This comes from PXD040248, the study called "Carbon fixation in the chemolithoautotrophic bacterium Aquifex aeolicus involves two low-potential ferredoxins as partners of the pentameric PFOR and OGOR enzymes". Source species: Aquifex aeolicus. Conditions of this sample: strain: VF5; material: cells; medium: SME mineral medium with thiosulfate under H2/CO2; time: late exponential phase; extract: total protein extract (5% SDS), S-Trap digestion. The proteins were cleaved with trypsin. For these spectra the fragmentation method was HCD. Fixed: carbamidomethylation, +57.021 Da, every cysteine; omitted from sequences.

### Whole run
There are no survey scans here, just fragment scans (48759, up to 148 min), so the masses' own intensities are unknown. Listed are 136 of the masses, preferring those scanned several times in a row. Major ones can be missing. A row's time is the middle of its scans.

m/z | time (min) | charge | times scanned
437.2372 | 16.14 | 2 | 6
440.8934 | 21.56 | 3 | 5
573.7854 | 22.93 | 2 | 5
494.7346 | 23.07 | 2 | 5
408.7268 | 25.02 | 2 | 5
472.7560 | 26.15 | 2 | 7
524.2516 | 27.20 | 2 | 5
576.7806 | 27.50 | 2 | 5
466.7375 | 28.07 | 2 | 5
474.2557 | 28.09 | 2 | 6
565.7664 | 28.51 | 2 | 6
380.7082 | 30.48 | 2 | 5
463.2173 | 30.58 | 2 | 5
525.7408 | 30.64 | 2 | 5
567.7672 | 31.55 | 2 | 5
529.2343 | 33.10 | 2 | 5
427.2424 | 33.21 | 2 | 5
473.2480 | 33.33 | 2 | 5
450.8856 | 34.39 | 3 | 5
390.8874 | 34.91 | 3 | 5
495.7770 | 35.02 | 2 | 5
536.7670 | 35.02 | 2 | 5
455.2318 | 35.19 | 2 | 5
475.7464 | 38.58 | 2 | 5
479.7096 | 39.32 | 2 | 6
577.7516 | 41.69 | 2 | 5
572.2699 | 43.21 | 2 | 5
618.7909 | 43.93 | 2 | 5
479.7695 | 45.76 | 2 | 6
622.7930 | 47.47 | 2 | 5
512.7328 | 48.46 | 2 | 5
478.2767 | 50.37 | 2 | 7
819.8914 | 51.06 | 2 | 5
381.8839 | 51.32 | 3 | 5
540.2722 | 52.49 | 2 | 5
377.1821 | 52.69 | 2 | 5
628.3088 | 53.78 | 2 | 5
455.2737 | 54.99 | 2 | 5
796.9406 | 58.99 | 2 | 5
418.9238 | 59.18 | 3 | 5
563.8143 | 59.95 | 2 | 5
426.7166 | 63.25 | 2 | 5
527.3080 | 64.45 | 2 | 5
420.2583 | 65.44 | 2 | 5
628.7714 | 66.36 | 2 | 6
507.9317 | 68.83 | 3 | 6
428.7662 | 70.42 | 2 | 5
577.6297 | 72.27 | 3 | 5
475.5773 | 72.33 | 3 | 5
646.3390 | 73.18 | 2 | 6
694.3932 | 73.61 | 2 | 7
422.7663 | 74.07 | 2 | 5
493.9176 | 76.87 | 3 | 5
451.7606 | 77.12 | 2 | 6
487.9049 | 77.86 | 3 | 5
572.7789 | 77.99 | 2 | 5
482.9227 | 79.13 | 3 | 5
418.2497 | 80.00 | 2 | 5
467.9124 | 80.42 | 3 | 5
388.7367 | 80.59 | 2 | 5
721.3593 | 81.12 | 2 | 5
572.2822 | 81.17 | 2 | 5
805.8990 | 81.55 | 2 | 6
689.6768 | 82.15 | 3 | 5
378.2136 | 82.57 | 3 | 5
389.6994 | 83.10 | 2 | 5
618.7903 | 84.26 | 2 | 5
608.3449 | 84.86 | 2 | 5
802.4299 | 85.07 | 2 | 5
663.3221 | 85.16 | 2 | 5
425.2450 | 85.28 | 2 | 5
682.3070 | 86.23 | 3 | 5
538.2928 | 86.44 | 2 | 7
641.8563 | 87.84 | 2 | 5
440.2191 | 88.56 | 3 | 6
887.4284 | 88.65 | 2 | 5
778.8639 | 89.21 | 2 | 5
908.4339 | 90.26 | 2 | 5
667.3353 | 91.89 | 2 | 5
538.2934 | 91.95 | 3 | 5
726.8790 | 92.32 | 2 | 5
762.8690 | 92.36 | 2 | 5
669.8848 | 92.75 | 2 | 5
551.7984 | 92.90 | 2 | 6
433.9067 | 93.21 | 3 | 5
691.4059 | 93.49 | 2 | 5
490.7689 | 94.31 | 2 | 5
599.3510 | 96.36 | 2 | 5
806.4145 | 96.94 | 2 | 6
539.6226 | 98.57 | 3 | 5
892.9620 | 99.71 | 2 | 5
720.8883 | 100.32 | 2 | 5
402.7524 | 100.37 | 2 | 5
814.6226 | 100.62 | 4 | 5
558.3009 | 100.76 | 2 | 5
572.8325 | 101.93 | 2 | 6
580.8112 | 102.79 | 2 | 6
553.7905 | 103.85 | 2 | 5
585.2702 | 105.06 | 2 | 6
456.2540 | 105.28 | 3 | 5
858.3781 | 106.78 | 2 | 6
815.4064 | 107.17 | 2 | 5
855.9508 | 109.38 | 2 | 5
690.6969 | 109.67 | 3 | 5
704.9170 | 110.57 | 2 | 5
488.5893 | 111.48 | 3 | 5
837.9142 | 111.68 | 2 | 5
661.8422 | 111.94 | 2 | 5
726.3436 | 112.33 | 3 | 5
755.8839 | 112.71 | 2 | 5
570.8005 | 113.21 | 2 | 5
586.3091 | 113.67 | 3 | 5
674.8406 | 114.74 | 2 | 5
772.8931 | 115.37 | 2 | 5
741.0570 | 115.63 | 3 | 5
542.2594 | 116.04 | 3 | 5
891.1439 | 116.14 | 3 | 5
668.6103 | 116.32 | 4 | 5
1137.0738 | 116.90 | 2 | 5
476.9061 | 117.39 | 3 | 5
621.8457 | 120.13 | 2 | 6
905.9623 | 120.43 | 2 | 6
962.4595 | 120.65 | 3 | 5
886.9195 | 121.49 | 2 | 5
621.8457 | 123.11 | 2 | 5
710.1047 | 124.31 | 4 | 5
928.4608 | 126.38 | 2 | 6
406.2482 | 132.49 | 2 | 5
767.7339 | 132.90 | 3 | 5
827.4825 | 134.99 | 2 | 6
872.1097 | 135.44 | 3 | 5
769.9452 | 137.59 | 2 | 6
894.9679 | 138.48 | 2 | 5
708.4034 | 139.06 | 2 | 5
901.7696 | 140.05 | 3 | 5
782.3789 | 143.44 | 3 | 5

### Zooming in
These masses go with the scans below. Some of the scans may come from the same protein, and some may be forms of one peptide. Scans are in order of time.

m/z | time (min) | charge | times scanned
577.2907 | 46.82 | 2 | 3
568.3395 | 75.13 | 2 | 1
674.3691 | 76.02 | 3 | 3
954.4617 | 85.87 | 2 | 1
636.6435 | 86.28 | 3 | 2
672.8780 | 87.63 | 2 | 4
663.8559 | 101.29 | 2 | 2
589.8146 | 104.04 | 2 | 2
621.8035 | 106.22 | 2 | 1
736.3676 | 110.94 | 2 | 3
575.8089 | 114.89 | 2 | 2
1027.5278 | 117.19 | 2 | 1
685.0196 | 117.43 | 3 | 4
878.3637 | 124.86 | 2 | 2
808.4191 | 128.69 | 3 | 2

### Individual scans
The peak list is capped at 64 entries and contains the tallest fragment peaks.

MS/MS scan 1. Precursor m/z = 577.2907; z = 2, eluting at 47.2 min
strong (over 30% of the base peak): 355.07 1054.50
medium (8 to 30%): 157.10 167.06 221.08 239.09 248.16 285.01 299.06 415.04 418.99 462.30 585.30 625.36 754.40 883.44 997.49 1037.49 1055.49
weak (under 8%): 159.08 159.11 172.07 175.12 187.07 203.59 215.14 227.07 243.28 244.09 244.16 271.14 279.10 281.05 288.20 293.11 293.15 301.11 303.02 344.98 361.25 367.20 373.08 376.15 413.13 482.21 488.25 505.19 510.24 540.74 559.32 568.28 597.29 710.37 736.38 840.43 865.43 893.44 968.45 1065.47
Best candidate: VGNEEYTLTK (99%)
Peak labels:
m/z 248.16: y2
m/z 361.25: y3
m/z 462.30: y4
m/z 625.36: y5
m/z 754.40: y6
m/z 883.44: y7
m/z 997.49: y8
m/z 1054.50: y9
m/z 157.10: b2
m/z 271.14: b3
m/z 736.38: y6-H2O
m/z 865.43: y7-H2O
m/z 1037.49: y9-NH3
m/z 568.28: parent-H2O++
m/z 301.11: internal GNE

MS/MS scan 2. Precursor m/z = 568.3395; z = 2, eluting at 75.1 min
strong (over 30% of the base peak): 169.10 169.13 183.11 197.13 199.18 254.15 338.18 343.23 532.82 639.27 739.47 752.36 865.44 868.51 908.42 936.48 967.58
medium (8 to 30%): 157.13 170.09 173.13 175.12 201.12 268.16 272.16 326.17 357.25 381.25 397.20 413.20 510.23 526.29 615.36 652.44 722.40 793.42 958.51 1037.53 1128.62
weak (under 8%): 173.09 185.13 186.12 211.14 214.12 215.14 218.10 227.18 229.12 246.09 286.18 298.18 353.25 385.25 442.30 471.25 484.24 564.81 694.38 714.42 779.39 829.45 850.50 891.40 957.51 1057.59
Best candidate: APVESPLVPVK (99%)
Peak labels:
m/z 343.23: y3
m/z 442.30: y4
m/z 652.44: y6
m/z 739.47: y7
m/z 868.51: y8
m/z 967.58: y9
m/z 532.82: y10++
m/z 169.10: b2
m/z 268.16: b3
m/z 484.24: b5
m/z 850.50: y8-H2O
m/z 298.18: internal SPL
m/z 326.17: internal PVE
m/z 413.20: internal PVES
Probably mixed in: VTAILEGDYR, 2+, precursor 568.80. Ions: y1 175.12, b2 201.12, y2 338.18, b4 385.25, y4 510.23, y5 639.27, y6 752.36, y7 865.44, y8 936.48, y9 1037.53

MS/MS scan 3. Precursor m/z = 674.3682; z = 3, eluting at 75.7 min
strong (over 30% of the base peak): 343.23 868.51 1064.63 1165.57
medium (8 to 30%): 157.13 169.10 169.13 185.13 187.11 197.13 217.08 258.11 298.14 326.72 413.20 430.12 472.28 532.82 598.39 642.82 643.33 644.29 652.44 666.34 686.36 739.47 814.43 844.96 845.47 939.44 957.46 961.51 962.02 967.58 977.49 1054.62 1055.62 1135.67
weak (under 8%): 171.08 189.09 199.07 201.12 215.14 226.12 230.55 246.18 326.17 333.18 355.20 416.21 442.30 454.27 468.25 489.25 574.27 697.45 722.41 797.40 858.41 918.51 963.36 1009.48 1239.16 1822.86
Compared with scan 2, this peptide measures about 885.42 Da heavier. Shared peaks include that scan's y3, y4, y6, y7, y8, y9 and y10++.
Best candidate: VSEQEANKAPVESPLVPVK (99%)
Peak labels:
m/z 246.18: y2
m/z 343.23: y3
m/z 442.30: y4
m/z 652.44: y6
m/z 326.72: y6++
m/z 739.47: y7
m/z 868.51: y8
m/z 967.58: y9
m/z 1064.63: y10
m/z 532.82: y10++
m/z 1135.67: y11
m/z 961.51: y18++
m/z 187.11: b2
m/z 644.29: b6
m/z 957.46: b9
m/z 844.96: y16-NH3++
m/z 169.10: b2-H2O
m/z 298.14: b3-H2O
m/z 939.44: b9-H2O
m/z 169.13: internal PV-CO
m/z 189.09: internal SE-CO
m/z 197.13: internal PV
m/z 199.07: internal SE-H2O
m/z 217.08: internal SE
m/z 258.11: internal EQ
m/z 326.17: internal PVE
m/z 413.20: internal PVES
m/z 962.02: y18++ isotope
Probably mixed in: ALTSYQDVEPVK, 2+, precursor 675.35. Ions: b2 185.13, y4 472.28, y7 814.43, y8 977.49, y10 1165.57

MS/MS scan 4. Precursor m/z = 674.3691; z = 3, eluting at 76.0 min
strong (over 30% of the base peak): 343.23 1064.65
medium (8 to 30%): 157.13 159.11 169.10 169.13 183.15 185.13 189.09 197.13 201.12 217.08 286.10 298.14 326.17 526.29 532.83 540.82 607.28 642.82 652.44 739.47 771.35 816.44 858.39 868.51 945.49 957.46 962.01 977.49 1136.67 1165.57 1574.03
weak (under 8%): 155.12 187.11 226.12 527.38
The same precursor as scan 3 and at about the same time. Recurring here: that scan's b2, b9, y3, y6, y7, y8, y10 and y10++.
Best candidate: VSEQEANKAPVESPLVPVK (90%)
Peak labels:
m/z 343.23: y3
m/z 652.44: y6
m/z 739.47: y7
m/z 868.51: y8
m/z 1064.65: y10
m/z 532.83: y10++
m/z 187.11: b2
m/z 957.46: b9
m/z 169.10: b2-H2O
m/z 298.14: b3-H2O
m/z 159.11: a2
m/z 169.13: internal PV-CO
m/z 189.09: internal SE-CO
m/z 197.13: internal PV
m/z 217.08: internal SE
m/z 326.17: internal PVE

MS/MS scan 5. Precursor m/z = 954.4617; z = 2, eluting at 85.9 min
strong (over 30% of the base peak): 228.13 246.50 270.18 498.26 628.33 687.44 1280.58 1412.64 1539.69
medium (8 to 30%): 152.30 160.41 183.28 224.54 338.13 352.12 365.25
Best candidate: GVLVQMSESSTGAYHDVK (60%)
Peak labels:
m/z 498.26: y4
m/z 1280.58: y12
m/z 1539.69: y14
m/z 270.18: b3
m/z 228.13: internal VQ

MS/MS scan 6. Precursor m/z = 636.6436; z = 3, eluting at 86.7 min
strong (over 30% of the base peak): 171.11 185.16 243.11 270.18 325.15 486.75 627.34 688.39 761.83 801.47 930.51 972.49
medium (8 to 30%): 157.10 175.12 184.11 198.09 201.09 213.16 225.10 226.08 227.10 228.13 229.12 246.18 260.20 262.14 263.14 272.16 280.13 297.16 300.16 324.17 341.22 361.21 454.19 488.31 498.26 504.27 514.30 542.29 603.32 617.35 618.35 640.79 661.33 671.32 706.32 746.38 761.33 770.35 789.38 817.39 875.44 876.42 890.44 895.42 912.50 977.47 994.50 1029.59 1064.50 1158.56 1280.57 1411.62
Best candidate: GVLVQMSESSTGAYHDVK (99%)
Peak labels:
m/z 246.18: y2
m/z 361.21: y3
m/z 498.26: y4
m/z 661.33: y5
m/z 789.38: y7
m/z 890.44: y8
m/z 977.47: y9
m/z 1064.50: y10
m/z 1280.57: y12
m/z 640.79: y12++
m/z 1411.62: y13
m/z 706.32: y13++
m/z 770.35: y14++
m/z 876.42: y16++
m/z 157.10: b2
m/z 270.18: b3
m/z 761.33: y14-H2O++
m/z 761.83: y14-NH3++
m/z 1158.56: b12-H2O
m/z 341.22: internal LVQ
Probably mixed in: LGEPEELIEDK, 2+, precursor 636.32. Ions: b2 171.11, y2 262.14, b3 300.16, y4 504.27, y5 617.35, y7 875.44, y8 972.49

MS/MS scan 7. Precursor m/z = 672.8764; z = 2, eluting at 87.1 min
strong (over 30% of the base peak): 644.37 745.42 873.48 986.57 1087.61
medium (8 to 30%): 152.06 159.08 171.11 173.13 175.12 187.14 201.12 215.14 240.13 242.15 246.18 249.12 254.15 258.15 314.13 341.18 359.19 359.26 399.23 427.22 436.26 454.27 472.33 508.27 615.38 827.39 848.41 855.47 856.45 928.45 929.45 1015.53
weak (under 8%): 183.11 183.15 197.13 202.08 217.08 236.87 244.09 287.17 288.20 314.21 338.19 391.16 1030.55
Best candidate: GTVTLQTGDAIIR (99%)
Peak labels:
m/z 175.12: y1
m/z 288.20: y2
m/z 472.33: y4
m/z 644.37: y6
m/z 745.42: y7
m/z 873.48: y8
m/z 986.57: y9
m/z 1087.61: y10
m/z 159.08: b2
m/z 258.15: b3
m/z 359.19: b4
m/z 855.47: y8-H2O
m/z 856.45: y8-NH3
m/z 240.13: b3-H2O
m/z 341.18: b4-H2O
m/z 454.27: b5-H2O
m/z 173.13: internal TV-CO
m/z 183.11: internal TV-H2O
m/z 187.14: internal TL-CO
m/z 197.13: internal TL-H2O
m/z 201.12: internal TV
m/z 215.14: internal TL
m/z 242.15: internal LQ
m/z 244.09: internal GDA
m/z 314.21: internal VTL

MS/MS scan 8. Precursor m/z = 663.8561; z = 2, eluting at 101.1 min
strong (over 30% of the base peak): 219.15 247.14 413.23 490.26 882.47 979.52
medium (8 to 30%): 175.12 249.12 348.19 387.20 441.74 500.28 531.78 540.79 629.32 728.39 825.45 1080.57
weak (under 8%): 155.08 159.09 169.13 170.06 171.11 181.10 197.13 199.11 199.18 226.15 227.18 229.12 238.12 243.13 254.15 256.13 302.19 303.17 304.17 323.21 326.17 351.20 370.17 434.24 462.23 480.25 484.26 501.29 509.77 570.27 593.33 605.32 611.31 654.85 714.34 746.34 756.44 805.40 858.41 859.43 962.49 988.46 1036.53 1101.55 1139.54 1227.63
Best candidate: VFTPGPVEIPDR (99%)
Peak labels:
m/z 175.12: y1
m/z 387.20: y3
m/z 500.28: y4
m/z 629.32: y5
m/z 728.39: y6
m/z 825.45: y7
m/z 413.23: y7++
m/z 882.47: y8
m/z 441.74: y8++
m/z 979.52: y9
m/z 490.26: y9++
m/z 1080.57: y10
m/z 540.79: y10++
m/z 1227.63: y11
m/z 247.14: b2
m/z 348.19: b3
m/z 370.17: y3-NH3
m/z 611.31: y5-H2O
m/z 962.49: y9-NH3
m/z 531.78: y10-H2O++
m/z 605.32: y11-H2O++
m/z 484.26: b5-H2O
m/z 219.15: a2
m/z 654.85: parent-H2O++
m/z 155.08: internal PG
m/z 169.13: internal PV-CO
m/z 171.11: internal TP-CO
m/z 181.10: internal TP-H2O
m/z 197.13: internal PV
m/z 199.11: internal TP
m/z 229.12: internal VE
m/z 238.12: internal TPG-H2O
m/z 243.13: internal EI
m/z 249.12: internal FT
m/z 254.15: internal GPV
m/z 256.13: internal TPG
m/z 326.17: internal PVE
m/z 351.20: internal PGPV
m/z 480.25: internal PGPVE
m/z 593.33: internal PGPVEI

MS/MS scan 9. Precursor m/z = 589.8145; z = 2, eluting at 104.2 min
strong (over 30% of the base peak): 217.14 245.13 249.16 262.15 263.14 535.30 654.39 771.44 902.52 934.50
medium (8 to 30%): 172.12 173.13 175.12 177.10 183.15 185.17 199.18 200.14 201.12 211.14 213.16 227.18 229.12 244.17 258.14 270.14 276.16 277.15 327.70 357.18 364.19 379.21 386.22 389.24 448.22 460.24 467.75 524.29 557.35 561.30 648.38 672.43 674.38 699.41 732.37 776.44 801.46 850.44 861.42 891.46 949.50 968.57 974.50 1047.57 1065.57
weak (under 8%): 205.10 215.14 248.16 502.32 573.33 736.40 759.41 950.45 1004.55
Best candidate: no reliable match

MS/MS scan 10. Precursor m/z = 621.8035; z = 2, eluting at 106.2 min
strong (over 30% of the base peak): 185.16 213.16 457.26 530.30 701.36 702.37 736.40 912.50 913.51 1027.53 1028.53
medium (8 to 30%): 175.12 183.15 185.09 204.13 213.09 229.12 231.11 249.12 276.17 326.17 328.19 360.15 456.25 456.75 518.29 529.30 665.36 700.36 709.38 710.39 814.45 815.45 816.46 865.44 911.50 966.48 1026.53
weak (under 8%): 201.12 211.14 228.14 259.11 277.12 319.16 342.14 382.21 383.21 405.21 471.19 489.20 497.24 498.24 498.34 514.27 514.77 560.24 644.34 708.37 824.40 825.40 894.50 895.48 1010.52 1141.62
Best candidate: EFTEAFLETR (99%)
Peak labels:
m/z 175.12: y1
m/z 276.17: y2
m/z 405.21: y3
m/z 518.29: y4
m/z 665.36: y5
m/z 736.40: y6
m/z 865.44: y7
m/z 966.48: y8
m/z 277.12: b2
m/z 259.11: b2-H2O
m/z 360.15: b3-H2O
m/z 489.20: b4-H2O
m/z 560.24: b5-H2O
m/z 249.12: a2

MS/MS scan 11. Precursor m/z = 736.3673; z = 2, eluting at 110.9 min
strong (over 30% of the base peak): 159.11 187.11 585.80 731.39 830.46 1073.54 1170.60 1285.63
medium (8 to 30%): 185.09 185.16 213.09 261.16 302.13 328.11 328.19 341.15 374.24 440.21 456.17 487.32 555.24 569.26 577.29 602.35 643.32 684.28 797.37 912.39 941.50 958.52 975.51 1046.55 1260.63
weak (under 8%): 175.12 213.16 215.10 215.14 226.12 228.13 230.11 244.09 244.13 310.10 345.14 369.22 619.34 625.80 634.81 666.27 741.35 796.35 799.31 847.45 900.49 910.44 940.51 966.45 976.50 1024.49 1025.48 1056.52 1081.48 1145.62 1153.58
Best candidate: SVDPDQVEDILNK (99%)
Peak labels:
m/z 261.16: y2
m/z 374.24: y3
m/z 487.32: y4
m/z 602.35: y5
m/z 731.39: y6
m/z 830.46: y7
m/z 958.52: y8
m/z 1073.54: y9
m/z 1170.60: y10
m/z 585.80: y10++
m/z 1285.63: y11
m/z 643.32: y11++
m/z 187.11: b2
m/z 302.13: b3
m/z 244.13: y2-NH3
m/z 940.51: y8-H2O
m/z 941.50: y8-NH3
m/z 1056.52: y9-NH3
m/z 1153.58: y10-NH3
m/z 577.29: y10-NH3++
m/z 634.81: y11-NH3++
m/z 159.11: a2
m/z 185.09: internal DP-CO
m/z 213.09: internal DP
m/z 215.10: internal VD
m/z 228.13: internal QV
m/z 244.09: internal DQ
m/z 328.11: internal DPD
m/z 341.15: internal PDQ
m/z 440.21: internal PDQV
m/z 456.17: internal DPDQ
m/z 569.26: internal PDQVE
m/z 684.28: internal PDQVED
Probably mixed in: LVDVAQDITITER, 2+, precursor 736.90. Ions: y1 175.12, b2 213.16, b3 328.19, y5 619.34, y7 847.45, y8 975.51, y9 1046.55, y10 1145.62, y11 1260.63

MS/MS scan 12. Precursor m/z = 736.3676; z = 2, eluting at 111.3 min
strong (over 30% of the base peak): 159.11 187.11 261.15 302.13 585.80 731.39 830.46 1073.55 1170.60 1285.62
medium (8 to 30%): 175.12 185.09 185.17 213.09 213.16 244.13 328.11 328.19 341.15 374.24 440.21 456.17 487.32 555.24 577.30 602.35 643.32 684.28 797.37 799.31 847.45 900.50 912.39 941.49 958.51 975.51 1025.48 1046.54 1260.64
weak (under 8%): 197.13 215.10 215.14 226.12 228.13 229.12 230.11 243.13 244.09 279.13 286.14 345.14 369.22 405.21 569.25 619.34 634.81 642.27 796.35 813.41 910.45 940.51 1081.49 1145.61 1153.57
The same precursor as scan 11 and at about the same time. Recurring here: scan 11's y6, y7, y8, y9, y10, y10++, y11 and y11++.
Best candidate: SVDPDQVEDILNK (99%)
Peak labels:
m/z 261.15: y2
m/z 374.24: y3
m/z 487.32: y4
m/z 602.35: y5
m/z 731.39: y6
m/z 830.46: y7
m/z 958.51: y8
m/z 1073.55: y9
m/z 1170.60: y10
m/z 585.80: y10++
m/z 1285.62: y11
m/z 643.32: y11++
m/z 187.11: b2
m/z 302.13: b3
m/z 642.27: b6
m/z 244.13: y2-NH3
m/z 940.51: y8-H2O
m/z 941.49: y8-NH3
m/z 1153.57: y10-NH3
m/z 634.81: y11-NH3++
m/z 159.11: a2
m/z 185.09: internal DP-CO
m/z 213.09: internal DP
m/z 215.10: internal VD
m/z 228.13: internal QV
m/z 229.12: internal VE
m/z 244.09: internal DQ
m/z 328.11: internal DPD
m/z 341.15: internal PDQ
m/z 440.21: internal PDQV
m/z 456.17: internal DPDQ
m/z 569.25: internal PDQVE
m/z 684.28: internal PDQVED

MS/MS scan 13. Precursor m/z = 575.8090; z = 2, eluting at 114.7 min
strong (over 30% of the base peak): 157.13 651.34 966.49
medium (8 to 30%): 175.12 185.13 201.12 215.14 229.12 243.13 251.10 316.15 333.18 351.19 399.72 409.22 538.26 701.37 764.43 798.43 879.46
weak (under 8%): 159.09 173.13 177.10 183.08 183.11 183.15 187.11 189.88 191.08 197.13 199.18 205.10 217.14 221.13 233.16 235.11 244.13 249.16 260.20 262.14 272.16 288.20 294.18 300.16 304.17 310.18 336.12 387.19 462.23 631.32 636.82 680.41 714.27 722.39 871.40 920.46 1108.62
Best candidate: AISDLIEYAR (99%)
Peak labels:
m/z 175.12: y1
m/z 409.22: y3
m/z 538.26: y4
m/z 651.34: y5
m/z 764.43: y6
m/z 879.46: y7
m/z 966.49: y8
m/z 185.13: b2
m/z 272.16: b3
m/z 387.19: b4
m/z 157.13: a2
m/z 173.13: internal IS-CO
m/z 183.11: internal IS-H2O
m/z 201.12: internal IS
m/z 215.14: internal IE-CO
m/z 229.12: internal DL
m/z 235.11: internal YA
m/z 243.13: internal IE
m/z 316.15: internal ISD

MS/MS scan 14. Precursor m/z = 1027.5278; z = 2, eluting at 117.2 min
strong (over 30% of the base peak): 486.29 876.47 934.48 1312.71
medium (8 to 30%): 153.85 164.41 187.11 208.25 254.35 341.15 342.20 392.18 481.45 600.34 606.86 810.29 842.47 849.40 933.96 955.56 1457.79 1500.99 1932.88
Best candidate: SVDPDQVEDILNKNPEIK isolated at M+1 (90%)
Peak labels:
m/z 486.29: y4
m/z 600.34: y5
m/z 842.47: y7
m/z 955.56: y8
m/z 1312.71: y11
m/z 876.47: y15++
m/z 933.96: y16++
m/z 187.11: b2
m/z 341.15: internal PDQ
m/z 342.20: internal DIL

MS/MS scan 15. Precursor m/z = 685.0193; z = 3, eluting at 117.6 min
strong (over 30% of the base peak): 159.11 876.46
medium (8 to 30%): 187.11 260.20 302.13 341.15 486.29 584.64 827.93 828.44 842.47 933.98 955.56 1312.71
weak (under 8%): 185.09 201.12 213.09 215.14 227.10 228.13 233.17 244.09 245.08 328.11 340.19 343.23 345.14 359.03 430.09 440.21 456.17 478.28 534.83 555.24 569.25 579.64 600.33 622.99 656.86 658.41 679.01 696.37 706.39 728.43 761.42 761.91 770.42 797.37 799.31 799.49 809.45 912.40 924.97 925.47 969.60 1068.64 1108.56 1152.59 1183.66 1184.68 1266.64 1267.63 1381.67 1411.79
Compared with scan 12, this peptide measures about 581.32 Da heavier. The peaks in common include scan 12's b2 and b3. Shifted by that mass: scan 12's y2 to 842.47 (y7 here), y3 to 955.56 (y8 here), y4 to 1068.64 (y9 here), y5 to 1183.66 (y10 here), y6 to 1312.71 (y11 here).
Best candidate: SVDPDQVEDILNKNPEIK (99%)
Peak labels:
m/z 260.20: y2
m/z 486.29: y4
m/z 600.33: y5
m/z 728.43: y6
m/z 842.47: y7
m/z 955.56: y8
m/z 478.28: y8++
m/z 1068.64: y9
m/z 534.83: y9++
m/z 1183.66: y10
m/z 1312.71: y11
m/z 656.86: y11++
m/z 1411.79: y12
m/z 706.39: y12++
m/z 770.42: y13++
m/z 827.93: y14++
m/z 876.46: y15++
m/z 584.64: y15+++
m/z 933.98: y16++
m/z 622.99: y16+++
m/z 187.11: b2
m/z 302.13: b3
m/z 761.42: y13-H2O++
m/z 761.91: y13-NH3++
m/z 924.97: y16-H2O++
m/z 925.47: y16-NH3++
m/z 159.11: a2
m/z 185.09: internal DP-CO
m/z 213.09: internal DP
m/z 227.10: internal PE
m/z 228.13: internal QV
m/z 244.09: internal DQ
m/z 245.08: internal ED
m/z 328.11: internal DPD
m/z 340.19: internal PEI
m/z 341.15: internal PDQ
m/z 440.21: internal PDQV
m/z 456.17: internal DPDQ
m/z 569.25: internal PDQVE
m/z 828.44: y14++ isotope

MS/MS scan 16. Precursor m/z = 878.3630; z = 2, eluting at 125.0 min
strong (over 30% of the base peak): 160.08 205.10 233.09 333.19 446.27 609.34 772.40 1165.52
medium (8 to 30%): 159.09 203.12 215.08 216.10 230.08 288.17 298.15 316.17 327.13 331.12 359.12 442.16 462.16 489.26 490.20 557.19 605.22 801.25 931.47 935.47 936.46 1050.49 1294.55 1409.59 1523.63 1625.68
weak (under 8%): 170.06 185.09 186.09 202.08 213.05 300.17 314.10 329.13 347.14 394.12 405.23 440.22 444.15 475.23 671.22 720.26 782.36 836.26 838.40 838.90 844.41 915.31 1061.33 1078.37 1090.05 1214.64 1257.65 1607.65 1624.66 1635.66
Best candidate: MTNDEDDYYYIWK (99%)
Peak labels:
m/z 333.19: y2
m/z 446.27: y3
m/z 609.34: y4
m/z 772.40: y5
m/z 935.47: y6
m/z 1050.49: y7
m/z 1165.52: y8
m/z 1294.55: y9
m/z 1409.59: y10
m/z 1523.63: y11
m/z 233.09: b2
m/z 347.14: b3
m/z 462.16: b4
m/z 316.17: y2-NH3
m/z 1607.65: y12-NH3
m/z 215.08: b2-H2O
m/z 329.13: b3-H2O
m/z 205.10: a2
m/z 202.08: internal ND-CO
m/z 216.10: internal TN
m/z 230.08: internal ND
m/z 300.17: internal IW
m/z 327.13: internal YY
m/z 331.12: internal TND
m/z 359.12: internal NDE
m/z 394.12: internal DDY
m/z 440.22: internal YYI
m/z 442.16: internal DYY
m/z 490.20: internal YYY
m/z 557.19: internal DDYY
m/z 605.22: internal DYYY
m/z 159.09: imm W

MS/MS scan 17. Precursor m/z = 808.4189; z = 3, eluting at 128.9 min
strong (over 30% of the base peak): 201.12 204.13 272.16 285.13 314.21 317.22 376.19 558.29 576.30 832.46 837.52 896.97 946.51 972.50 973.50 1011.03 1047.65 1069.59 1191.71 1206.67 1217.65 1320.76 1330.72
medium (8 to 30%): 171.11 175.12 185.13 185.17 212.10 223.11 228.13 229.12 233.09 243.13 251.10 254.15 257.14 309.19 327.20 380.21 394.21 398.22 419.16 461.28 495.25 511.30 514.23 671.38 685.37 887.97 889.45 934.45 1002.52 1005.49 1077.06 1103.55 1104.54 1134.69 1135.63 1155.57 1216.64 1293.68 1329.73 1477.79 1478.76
Best candidate: not identified

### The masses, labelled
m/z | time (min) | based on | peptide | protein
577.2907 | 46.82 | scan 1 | VGNEEYTLTK | aq_1436
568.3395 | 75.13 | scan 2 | APVESPLVPVK | aq_1436
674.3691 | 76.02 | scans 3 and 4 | VSEQEANKAPVESPLVPVK | aq_1436
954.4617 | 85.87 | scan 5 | GVLVQMSESSTGAYHDVK (uncertain) | shyS, if the peptide is right
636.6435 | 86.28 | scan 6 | GVLVQMSESSTGAYHDVK | shyS
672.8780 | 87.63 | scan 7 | GTVTLQTGDAIIR | aq_1436
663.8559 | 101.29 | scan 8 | VFTPGPVEIPDR | shyS
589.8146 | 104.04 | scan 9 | unknown | -
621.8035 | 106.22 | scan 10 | EFTEAFLETR | shyS
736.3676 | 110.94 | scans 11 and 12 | SVDPDQVEDILNK | shyS
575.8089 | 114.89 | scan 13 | AISDLIEYAR | aq_1436
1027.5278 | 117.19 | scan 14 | SVDPDQVEDILNKNPEIK isolated at M+1 | shyS
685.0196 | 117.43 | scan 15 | SVDPDQVEDILNKNPEIK | shyS
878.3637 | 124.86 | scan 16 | MTNDEDDYYYIWK | aq_1436
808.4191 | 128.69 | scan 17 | unknown | -

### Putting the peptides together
- Scans 1, 2, 3, 4, 7, 13 and 16: 6 peptides of Uncharacterized protein aq_1436 (aq_1436, O67427). These scans cover residues 40-49, 127-139, 180-192, 212-230 and 261-270 of its 276 residues.
- Scans 6, 8, 10, 11, 12, 14 and 15: 5 peptides of Soluble hydrogenase small subunit (shyS, O67529). These scans cover residues 11-22, 38-47 and 119-154 of its 216 residues. Scan 5 may belong here too.